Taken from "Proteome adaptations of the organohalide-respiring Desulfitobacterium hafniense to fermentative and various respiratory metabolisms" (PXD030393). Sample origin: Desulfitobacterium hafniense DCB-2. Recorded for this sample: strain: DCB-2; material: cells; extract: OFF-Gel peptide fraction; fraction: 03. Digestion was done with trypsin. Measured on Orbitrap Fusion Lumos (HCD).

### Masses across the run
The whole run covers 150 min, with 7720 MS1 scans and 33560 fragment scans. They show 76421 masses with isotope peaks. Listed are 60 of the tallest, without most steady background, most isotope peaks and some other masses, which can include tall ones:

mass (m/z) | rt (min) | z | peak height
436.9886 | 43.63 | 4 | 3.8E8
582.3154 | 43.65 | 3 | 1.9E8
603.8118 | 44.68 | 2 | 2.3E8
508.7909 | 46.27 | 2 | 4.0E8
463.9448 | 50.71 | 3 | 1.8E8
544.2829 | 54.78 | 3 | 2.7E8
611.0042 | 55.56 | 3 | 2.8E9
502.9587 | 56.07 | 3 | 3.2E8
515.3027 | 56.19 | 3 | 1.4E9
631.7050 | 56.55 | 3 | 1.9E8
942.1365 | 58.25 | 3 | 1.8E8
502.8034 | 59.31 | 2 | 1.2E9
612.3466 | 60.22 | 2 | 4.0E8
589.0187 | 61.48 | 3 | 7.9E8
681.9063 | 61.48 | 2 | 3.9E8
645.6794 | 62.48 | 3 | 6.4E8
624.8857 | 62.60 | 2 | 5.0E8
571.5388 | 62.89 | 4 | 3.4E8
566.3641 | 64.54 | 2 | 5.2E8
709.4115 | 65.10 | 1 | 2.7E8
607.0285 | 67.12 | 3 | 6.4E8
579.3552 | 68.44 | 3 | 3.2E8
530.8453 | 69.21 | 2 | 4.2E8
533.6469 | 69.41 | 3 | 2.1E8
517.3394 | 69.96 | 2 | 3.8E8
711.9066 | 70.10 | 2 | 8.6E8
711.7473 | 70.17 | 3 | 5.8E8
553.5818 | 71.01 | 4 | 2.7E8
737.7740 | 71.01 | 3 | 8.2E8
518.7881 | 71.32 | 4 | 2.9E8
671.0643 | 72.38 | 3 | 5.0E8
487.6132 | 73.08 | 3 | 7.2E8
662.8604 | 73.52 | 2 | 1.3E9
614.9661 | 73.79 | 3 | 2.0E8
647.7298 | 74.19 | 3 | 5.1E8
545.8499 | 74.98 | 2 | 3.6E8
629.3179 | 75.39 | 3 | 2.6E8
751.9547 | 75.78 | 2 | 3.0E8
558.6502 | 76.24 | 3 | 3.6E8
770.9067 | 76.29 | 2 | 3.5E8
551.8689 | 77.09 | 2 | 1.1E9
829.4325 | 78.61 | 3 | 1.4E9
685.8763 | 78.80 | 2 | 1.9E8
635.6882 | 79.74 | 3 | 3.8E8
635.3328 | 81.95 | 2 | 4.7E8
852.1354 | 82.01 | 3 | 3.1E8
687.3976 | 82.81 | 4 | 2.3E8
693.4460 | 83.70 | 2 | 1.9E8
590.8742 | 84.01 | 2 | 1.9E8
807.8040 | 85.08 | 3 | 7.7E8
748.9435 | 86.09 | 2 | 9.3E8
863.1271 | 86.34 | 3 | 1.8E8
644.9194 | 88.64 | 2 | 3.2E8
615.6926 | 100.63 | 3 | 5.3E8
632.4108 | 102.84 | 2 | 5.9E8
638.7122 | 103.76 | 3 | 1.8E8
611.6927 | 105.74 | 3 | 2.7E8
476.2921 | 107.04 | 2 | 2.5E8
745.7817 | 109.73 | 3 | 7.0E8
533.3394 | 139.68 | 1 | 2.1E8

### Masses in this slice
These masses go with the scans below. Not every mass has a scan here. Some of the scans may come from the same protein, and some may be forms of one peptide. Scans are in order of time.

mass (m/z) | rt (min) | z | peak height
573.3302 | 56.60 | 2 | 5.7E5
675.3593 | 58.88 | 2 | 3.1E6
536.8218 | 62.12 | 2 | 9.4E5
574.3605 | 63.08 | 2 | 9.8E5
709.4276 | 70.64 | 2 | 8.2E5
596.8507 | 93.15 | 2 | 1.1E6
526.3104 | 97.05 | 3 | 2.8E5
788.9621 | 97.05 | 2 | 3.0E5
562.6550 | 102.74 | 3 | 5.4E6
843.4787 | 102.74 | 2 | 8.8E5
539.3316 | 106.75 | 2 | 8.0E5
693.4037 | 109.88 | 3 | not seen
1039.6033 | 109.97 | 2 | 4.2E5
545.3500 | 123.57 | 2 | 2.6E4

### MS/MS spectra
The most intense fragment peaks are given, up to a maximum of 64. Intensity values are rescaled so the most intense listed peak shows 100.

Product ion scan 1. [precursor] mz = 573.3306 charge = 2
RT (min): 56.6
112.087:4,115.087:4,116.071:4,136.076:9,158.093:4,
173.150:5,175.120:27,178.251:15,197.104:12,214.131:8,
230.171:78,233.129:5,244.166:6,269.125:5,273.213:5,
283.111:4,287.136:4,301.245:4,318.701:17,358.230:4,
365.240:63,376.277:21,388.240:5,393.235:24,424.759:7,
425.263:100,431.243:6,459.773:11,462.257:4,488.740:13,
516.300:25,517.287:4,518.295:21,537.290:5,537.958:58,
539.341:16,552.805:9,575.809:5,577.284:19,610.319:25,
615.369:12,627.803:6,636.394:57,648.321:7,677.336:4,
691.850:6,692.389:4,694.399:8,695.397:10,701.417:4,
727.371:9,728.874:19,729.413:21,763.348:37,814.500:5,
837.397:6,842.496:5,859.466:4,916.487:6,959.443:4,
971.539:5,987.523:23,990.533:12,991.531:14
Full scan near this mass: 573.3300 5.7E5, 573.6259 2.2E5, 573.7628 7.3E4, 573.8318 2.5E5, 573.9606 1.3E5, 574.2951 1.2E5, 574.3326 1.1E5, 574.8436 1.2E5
Putative peptide: (+229.16)-GTQVNLER
Estimated probability: 0.90
Protein: Riboflavin synthase (Dhaf_2809, B8FXB4)
Interpreted peaks:
175.120 → y1
859.466 → y7
388.240 → b2
516.300 → b3
615.369 → b4
729.413 → b5
842.496 → b6
971.539 → b7
158.093 → y1-17
287.136 → y2-17
701.417 → a5
814.500 → a6
112.087 → imm. R-17
230.171 → tag ion

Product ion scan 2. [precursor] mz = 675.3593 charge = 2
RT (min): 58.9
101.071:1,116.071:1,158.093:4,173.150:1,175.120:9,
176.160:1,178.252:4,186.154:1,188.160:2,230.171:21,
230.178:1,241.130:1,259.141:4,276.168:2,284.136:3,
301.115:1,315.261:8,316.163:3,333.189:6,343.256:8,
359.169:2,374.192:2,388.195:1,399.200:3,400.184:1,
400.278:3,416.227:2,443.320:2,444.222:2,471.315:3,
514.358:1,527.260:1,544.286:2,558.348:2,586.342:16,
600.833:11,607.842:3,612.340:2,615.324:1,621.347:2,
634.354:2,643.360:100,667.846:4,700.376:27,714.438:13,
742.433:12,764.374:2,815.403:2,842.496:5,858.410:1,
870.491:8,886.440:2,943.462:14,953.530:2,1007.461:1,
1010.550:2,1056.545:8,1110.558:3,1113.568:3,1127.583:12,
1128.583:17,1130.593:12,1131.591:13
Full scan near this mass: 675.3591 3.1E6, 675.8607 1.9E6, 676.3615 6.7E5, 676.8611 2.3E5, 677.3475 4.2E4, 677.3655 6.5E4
Putative peptide: (+229.16)-LGADGVQM(+15.99)GTR
Estimated probability: 0.99
Protein: Probable nitronate monooxygenase (Dhaf_3815, B8FRS1)
Interpreted peaks:
175.120 → y1
276.168 → y2
333.189 → y3
764.374 → y7
1007.461 → y10
343.256 → b1
400.278 → b2
471.315 → b3
586.342 → b4
643.360 → b5
742.433 → b6
870.491 → b7
158.093 → y1-17
259.141 → y2-17
316.163 → y3-17
416.227 → y4-64
544.286 → y5-64
700.376 → y7-64
815.403 → y8-64
886.440 → y9-64
943.462 → y10-64
953.530 → b8-64
1010.550 → b9-64
1056.545 → b9-18
315.261 → a1
443.320 → a3
558.348 → a4
714.438 → a6
842.496 → a7
301.115 → int. GADG
400.184 → int. DGVQ
101.071 → imm. Q
230.171 → tag ion

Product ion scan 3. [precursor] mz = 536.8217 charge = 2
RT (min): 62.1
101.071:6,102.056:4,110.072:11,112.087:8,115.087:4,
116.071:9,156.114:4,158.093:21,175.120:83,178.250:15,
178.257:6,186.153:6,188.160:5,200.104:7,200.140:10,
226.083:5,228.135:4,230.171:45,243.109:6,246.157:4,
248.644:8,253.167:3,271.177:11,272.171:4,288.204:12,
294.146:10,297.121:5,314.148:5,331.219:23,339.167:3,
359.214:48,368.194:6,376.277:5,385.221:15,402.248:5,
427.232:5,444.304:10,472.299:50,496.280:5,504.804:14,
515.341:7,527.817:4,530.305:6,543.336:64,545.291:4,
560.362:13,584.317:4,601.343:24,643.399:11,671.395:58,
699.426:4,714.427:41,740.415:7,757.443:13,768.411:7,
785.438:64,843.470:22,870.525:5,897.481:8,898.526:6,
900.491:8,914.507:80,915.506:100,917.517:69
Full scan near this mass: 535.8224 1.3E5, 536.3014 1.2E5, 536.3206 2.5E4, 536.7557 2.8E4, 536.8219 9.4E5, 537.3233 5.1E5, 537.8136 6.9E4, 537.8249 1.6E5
Putative peptide: (+229.16)-EIAQNLR
Estimated probability: 0.99
Protein: Diguanylate cyclase (Dhaf_3290, B8G2F8)
Interpreted peaks:
175.120 → y1
288.204 → y2
402.248 → y3
530.305 → y4
601.343 → y5
714.427 → y6
359.214 → b1
472.299 → b2
543.336 → b3
671.395 → b4
785.438 → b5
898.526 → b6
158.093 → y1-17
271.177 → y2-17
385.221 → y3-17
584.317 → y5-17
768.411 → b5-17
331.219 → a1
444.304 → a2
515.341 → a3
643.399 → a4
757.443 → a5
870.525 → a6
527.817 → prec-18^2
200.104 → int. AQ
200.140 → int. NL-28
228.135 → int. NL
243.109 → int. QN
314.148 → int. AQN
427.232 → int. IAQN
101.071 → imm. Q
102.056 → imm. E
112.087 → imm. R-17
230.171 → tag ion

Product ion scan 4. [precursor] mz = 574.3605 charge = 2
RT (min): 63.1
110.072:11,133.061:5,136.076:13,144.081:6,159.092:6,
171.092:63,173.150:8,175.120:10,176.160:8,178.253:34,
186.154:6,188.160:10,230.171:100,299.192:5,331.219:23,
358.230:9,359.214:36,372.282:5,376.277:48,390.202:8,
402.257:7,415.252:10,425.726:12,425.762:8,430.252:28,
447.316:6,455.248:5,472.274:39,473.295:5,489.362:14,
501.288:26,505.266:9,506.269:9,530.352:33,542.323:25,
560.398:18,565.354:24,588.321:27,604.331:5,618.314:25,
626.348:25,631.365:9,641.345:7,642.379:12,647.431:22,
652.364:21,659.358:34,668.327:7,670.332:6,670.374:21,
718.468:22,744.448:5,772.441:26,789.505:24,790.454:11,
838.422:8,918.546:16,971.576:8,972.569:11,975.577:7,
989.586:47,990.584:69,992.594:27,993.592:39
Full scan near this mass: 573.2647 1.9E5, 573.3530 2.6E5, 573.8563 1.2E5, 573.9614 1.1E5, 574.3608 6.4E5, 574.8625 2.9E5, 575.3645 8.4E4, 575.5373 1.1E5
Putative peptide: (+229.16)-EAASALK(+229.16)
Estimated probability: 0.99
Protein: Acetyl-coenzyme A carboxylase carboxyl transferase subunit alpha (accA, B8FTK8)
Interpreted peaks:
376.277 → y1
489.362 → y2
560.398 → y3
647.431 → y4
718.468 → y5
789.505 → y6
359.214 → b1
430.252 → b2
501.288 → b3
588.321 → b4
659.358 → b5
772.441 → b6
641.345 → b5-18
331.219 → a1
402.257 → a2
473.295 → a3
631.365 → a5
744.448 → a6
565.354 → prec-18^2
230.171 → tag ion

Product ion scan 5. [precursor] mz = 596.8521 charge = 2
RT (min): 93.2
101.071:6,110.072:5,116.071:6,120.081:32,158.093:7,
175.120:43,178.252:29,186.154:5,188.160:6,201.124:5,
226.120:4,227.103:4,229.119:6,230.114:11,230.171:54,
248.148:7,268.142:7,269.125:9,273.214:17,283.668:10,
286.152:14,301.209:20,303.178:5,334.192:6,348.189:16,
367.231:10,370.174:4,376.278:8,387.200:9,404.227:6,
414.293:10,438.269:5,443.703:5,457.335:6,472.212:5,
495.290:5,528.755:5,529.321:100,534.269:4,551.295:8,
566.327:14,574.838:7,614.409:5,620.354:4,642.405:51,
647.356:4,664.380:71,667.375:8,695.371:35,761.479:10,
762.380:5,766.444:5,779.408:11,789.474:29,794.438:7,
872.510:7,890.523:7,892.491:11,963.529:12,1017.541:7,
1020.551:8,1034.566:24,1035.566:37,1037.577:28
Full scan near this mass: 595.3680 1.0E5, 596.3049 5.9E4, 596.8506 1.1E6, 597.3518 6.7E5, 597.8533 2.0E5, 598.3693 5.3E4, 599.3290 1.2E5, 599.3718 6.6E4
Putative peptide: (+229.16)-ALDLFTQR
Estimated probability: 0.99
Protein: Diguanylate cyclase (Dhaf_3290, B8G2F8)
Interpreted peaks:
175.120 → y1
303.178 → y2
404.227 → y3
551.295 → y4
664.380 → y5
779.408 → y6
892.491 → y7
301.209 → b1
414.293 → b2
529.321 → b3
642.405 → b4
789.474 → b5
890.523 → b6
158.093 → y1-17
286.152 → y2-17
387.200 → y3-17
534.269 → y4-17
647.356 → y5-17
762.380 → y6-17
872.510 → b6-18
273.214 → a1
614.409 → a4
761.479 → a5
201.124 → int. LD-28
229.119 → int. LD
230.114 → int. TQ
101.071 → imm. Q
120.081 → imm. F
230.171 → tag ion

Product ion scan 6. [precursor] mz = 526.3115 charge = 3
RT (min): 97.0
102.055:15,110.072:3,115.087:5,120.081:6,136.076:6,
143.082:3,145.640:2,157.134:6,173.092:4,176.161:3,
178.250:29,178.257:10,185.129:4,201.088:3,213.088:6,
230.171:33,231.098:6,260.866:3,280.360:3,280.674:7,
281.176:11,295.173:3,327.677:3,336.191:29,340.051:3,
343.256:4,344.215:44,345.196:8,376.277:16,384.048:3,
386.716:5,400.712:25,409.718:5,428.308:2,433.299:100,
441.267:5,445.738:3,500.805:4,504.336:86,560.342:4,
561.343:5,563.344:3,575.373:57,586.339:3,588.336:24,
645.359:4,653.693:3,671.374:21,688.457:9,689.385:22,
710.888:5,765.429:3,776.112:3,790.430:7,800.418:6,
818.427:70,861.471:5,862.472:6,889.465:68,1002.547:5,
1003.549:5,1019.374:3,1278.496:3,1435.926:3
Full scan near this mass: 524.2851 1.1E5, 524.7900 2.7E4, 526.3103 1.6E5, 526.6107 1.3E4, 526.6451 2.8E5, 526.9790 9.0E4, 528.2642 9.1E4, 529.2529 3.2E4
Putative peptide: (+229.16)-NPFTEALAAGK(+229.16)
Estimated probability: 0.99
Protein: Probable nitronate monooxygenase (Dhaf_3815, B8FRS1)
Interpreted peaks:
376.277 → y1
433.299 → y2
504.336 → y3
575.373 → y4
688.457 → y5
344.215 → b1
441.267 → b2
588.336 → b3
689.385 → b4
818.427 → b5
889.465 → b6
1002.547 → b7
671.374 → b4-18
800.418 → b5-18
560.342 → a3
790.430 → a5
861.471 → a6
115.087 → int. AA-28
143.082 → int. AA
157.134 → int. AL-28
173.092 → int. EA-28
185.129 → int. AL
201.088 → int. EA
213.088 → int. TE-18
231.098 → int. TE
102.055 → imm. E
120.081 → imm. F
230.171 → tag ion
1003.549 → b7 13C

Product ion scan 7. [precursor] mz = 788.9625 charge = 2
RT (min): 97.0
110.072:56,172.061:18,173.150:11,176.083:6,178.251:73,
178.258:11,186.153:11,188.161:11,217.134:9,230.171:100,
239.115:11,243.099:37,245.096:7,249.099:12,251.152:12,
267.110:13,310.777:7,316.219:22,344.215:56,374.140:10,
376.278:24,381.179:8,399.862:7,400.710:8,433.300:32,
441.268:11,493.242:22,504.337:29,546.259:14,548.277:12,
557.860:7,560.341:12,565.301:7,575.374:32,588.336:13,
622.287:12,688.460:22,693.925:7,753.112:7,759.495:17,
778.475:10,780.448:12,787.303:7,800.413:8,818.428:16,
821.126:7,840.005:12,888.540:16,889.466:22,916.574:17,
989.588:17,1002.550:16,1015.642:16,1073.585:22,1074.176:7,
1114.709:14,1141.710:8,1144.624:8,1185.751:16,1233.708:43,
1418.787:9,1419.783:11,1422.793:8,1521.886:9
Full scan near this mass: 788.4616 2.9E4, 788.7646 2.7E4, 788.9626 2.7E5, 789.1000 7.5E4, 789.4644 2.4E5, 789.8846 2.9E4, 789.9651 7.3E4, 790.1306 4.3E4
The same neutral mass as scan 6, at another charge and at about the same time. Shared peaks include scan 6's b5, b6, b7, y1, y2, y3, y4 and y5.
Putative peptide: (+229.16)-NPFTEALAAGK(+229.16)
Estimated probability: 0.99
Protein: Probable nitronate monooxygenase (Dhaf_3815, B8FRS1)
Interpreted peaks:
376.278 → y1
433.300 → y2
504.337 → y3
575.374 → y4
688.460 → y5
759.495 → y6
888.540 → y7
989.588 → y8
1233.708 → y10
344.215 → b1
441.268 → b2
588.336 → b3
818.428 → b5
889.466 → b6
1002.550 → b7
1073.585 → b8
1144.624 → b9
800.413 → b5-18
316.219 → a1
560.341 → a3
780.448 → prec-17^2
546.259 → int. PFTEA
230.171 → tag ion

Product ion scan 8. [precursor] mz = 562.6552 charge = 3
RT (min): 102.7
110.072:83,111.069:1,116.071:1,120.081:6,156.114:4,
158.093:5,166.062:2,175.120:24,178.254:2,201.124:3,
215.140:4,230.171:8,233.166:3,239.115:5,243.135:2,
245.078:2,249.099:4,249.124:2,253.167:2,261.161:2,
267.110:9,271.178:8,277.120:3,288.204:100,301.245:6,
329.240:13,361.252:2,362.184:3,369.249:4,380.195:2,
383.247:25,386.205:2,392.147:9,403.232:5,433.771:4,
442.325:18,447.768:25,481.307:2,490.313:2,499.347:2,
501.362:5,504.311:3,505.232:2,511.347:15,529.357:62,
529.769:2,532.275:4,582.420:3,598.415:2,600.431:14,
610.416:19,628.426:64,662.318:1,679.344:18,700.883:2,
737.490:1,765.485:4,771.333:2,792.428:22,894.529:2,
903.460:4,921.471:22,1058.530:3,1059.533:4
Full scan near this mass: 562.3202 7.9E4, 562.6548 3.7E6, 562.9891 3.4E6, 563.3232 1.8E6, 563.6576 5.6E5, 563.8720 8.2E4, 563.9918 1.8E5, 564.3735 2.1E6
Putative peptide: (+229.16)-VLSVHEIFEDIR
Estimated probability: 0.99
Protein: Probable nitronate monooxygenase (Dhaf_3815, B8FRS1)
Interpreted peaks:
175.120 → y1
288.204 → y2
403.232 → y3
532.275 → y4
679.344 → y5
792.428 → y6
921.471 → y7
1058.530 → y8
529.769 → y8^2
329.240 → b1
442.325 → b2
529.357 → b3
628.426 → b4
765.485 → b5
383.247 → b5^2
894.529 → b6
447.768 → b6^2
504.311 → b7^2
158.093 → y1-17
271.178 → y2-17
386.205 → y3-17
662.318 → y5-17
903.460 → y7-18
511.347 → b3-18
610.416 → b4-18
301.245 → a1
501.362 → a3
600.431 → a4
737.490 → a5
201.124 → int. LS
215.140 → int. EI-28
233.166 → int. IF-28
239.115 → int. HE-28
243.135 → int. EI
245.078 → int. ED
249.099 → int. HE-18
249.124 → int. FE-28
261.161 → int. IF
267.110 → int. HE
277.120 → int. FE
362.184 → int. HEI-18
380.195 → int. HEI
392.147 → int. FED
505.232 → int. IFED
110.072 → imm. H
120.081 → imm. F
230.171 → tag ion
1059.533 → y8 13C

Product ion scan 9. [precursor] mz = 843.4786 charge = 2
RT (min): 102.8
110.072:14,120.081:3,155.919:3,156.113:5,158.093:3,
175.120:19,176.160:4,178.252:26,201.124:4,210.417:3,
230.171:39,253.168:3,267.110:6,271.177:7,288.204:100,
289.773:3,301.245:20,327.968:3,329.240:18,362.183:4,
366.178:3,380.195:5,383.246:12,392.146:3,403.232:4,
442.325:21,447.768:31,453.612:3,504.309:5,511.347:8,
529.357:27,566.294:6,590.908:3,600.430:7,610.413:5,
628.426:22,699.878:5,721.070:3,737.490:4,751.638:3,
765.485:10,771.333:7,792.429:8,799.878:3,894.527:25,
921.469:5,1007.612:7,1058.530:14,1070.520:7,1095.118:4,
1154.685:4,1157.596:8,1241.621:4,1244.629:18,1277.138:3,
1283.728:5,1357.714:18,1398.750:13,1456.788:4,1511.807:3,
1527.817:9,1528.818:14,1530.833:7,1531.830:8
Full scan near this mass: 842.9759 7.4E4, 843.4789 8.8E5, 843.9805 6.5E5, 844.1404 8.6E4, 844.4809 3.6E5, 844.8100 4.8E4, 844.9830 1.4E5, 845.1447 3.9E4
Same neutral mass as scan 8, at another charge and at about the same time. Recurring here: scan 8's b6^2, b7^2, y1, y2, y3, y6, y7 and y8.
Putative peptide: (+229.16)-VLSVHEIFEDIR
Estimated probability: 0.99
Protein: Probable nitronate monooxygenase (Dhaf_3815, B8FRS1)
Interpreted peaks:
175.120 → y1
288.204 → y2
403.232 → y3
792.429 → y6
921.469 → y7
1058.530 → y8
1157.596 → y9
1244.629 → y10
1357.714 → y11
329.240 → b1
442.325 → b2
529.357 → b3
628.426 → b4
765.485 → b5
894.527 → b6
447.768 → b6^2
1007.612 → b7
504.309 → b7^2
1154.685 → b8
1283.728 → b9
1398.750 → b10
699.878 → b10^2
158.093 → y1-17
271.177 → y2-17
511.347 → b3-18
610.413 → b4-18
301.245 → a1
600.430 → a4
737.490 → a5
201.124 → int. LS
267.110 → int. HE
362.183 → int. HEI-18
366.178 → int. VHE
380.195 → int. HEI
392.146 → int. FED
110.072 → imm. H
120.081 → imm. F
230.171 → tag ion

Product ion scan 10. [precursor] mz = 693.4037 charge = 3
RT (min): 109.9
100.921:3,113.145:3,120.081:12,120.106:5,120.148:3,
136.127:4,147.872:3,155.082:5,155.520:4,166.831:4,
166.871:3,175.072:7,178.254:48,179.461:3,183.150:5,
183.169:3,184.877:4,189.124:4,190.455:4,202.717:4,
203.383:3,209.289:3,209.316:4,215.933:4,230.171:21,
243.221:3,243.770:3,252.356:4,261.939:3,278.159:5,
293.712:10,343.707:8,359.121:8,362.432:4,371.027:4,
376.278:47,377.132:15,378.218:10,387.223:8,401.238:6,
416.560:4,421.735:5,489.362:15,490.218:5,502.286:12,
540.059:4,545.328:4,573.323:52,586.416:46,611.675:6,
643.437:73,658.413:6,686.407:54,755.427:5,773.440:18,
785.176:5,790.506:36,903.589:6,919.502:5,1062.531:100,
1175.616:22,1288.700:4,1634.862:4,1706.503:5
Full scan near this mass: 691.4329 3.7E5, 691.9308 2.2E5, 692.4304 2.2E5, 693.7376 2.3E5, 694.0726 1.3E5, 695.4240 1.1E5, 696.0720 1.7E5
Putative peptide: (+229.16)-GNTAISSSDLLFGPLK(+229.16)
Estimated probability: 0.99
Protein: Stage 0 sporulation protein A homolog (Dhaf_3739, B8FRJ5)
Interpreted peaks:
376.278 → y1
489.362 → y2
586.416 → y3
293.712 → y3^2
643.437 → y4
790.506 → y5
903.589 → y6
401.238 → b2
502.286 → b3
573.323 → b4
686.407 → b5
773.440 → b6
1062.531 → b9
1175.616 → b10
1288.700 → b11
755.427 → b6-18
545.328 → a4
658.413 → a5
155.082 → int. GP
175.072 → int. SS
377.132 → int. SSSD
120.081 → imm. F
230.171 → tag ion

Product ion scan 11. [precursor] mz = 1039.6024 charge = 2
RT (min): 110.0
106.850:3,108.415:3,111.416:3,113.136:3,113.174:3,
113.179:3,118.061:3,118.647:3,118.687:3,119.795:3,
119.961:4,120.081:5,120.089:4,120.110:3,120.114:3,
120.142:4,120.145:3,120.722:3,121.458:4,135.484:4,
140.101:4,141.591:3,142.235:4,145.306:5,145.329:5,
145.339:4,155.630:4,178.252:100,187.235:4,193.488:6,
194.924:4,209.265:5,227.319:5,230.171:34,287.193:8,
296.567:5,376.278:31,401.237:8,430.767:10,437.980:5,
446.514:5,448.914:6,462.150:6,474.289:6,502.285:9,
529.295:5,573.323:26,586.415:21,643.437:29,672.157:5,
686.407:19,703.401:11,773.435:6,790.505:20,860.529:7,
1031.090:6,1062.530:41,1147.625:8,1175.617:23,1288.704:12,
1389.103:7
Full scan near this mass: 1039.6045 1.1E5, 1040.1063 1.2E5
The same neutral mass as scan 10, at another charge and at about the same time. Shared peaks include scan 10's b6, b9, b10, b11, y1, y3, y4 and y5.
Putative peptide: (+229.16)-GNTAISSSDLLFGPLK(+229.16)
Estimated probability: 0.99
Protein: Stage 0 sporulation protein A homolog (Dhaf_3739, B8FRJ5)
Interpreted peaks:
376.278 → y1
586.415 → y3
643.437 → y4
790.505 → y5
287.193 → b1
401.237 → b2
502.285 → b3
573.323 → b4
686.407 → b5
773.435 → b6
1062.530 → b9
1175.617 → b10
1288.704 → b11
474.289 → a3
1147.625 → a10
1031.090 → prec-17^2
120.081 → imm. F
230.171 → tag ion

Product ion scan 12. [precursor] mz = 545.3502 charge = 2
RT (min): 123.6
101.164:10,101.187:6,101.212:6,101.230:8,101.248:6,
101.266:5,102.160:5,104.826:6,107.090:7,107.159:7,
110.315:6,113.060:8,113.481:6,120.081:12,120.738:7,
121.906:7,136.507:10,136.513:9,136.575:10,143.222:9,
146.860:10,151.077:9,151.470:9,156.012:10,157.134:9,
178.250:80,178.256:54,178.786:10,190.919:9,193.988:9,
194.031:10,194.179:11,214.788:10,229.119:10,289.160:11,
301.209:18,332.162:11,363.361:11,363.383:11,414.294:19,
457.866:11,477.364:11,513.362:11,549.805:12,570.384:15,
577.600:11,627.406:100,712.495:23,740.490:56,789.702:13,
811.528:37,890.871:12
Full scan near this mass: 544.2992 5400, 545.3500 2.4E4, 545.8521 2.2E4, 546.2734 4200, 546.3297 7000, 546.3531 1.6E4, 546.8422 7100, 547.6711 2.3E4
Putative peptide: (+229.16)-AIVGGIAIF
Estimated probability: 0.99
Protein: Acetyl-coenzyme A carboxylase carboxyl transferase subunit alpha (accA, B8FTK8)
Interpreted peaks:
301.209 → b1
414.294 → b2
513.362 → b3
570.384 → b4
627.406 → b5
740.490 → b6
811.528 → b7
712.495 → a6
120.081 → imm. F

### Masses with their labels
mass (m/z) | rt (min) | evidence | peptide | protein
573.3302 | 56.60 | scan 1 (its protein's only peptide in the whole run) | (+229.16)-GTQVNLER | Riboflavin synthase (B8FXB4) (rests on one peptide)
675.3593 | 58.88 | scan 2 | (+229.16)-LGADGVQM(+15.99)GTR | Probable nitronate monooxygenase (B8FRS1)
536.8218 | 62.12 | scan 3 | (+229.16)-EIAQNLR | Diguanylate cyclase (B8G2F8)
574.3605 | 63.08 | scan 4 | (+229.16)-EAASALK(+229.16) | accA
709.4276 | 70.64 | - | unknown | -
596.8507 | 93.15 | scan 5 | (+229.16)-ALDLFTQR | Diguanylate cyclase (B8G2F8)
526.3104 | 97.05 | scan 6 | (+229.16)-NPFTEALAAGK(+229.16) | Probable nitronate monooxygenase (B8FRS1)
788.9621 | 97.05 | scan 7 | (+229.16)-NPFTEALAAGK(+229.16) | Probable nitronate monooxygenase (B8FRS1)
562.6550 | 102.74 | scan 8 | (+229.16)-VLSVHEIFEDIR | Probable nitronate monooxygenase (B8FRS1)
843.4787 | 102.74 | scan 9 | (+229.16)-VLSVHEIFEDIR | Probable nitronate monooxygenase (B8FRS1)
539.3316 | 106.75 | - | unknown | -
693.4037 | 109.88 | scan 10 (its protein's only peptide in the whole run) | (+229.16)-GNTAISSSDLLFGPLK(+229.16) | Stage 0 sporulation protein A homolog (B8FRJ5) (rests on one peptide)
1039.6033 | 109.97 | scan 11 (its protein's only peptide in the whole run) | (+229.16)-GNTAISSSDLLFGPLK(+229.16) | Stage 0 sporulation protein A homolog (B8FRJ5) (rests on one peptide)
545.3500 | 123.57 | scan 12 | (+229.16)-AIVGGIAIF | accA

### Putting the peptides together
- Scans 2, 6, 7, 8 and 9: 3 peptides of Probable nitronate monooxygenase (Dhaf_3815, B8FRS1). These scans cover residues 187-197, 238-248 and 297-308 of its 314 residues.
- Scans 3 and 5: 2 peptides of Diguanylate cyclase (Dhaf_3290, B8G2F8). These scans cover residues 38-45 and 378-384 of its 473 residues.
- Scans 4 and 12: 2 peptides of Acetyl-coenzyme A carboxylase carboxyl transferase subunit alpha (accA, B8FTK8). These scans cover residues 96-104 and 242-248 of its 319 residues.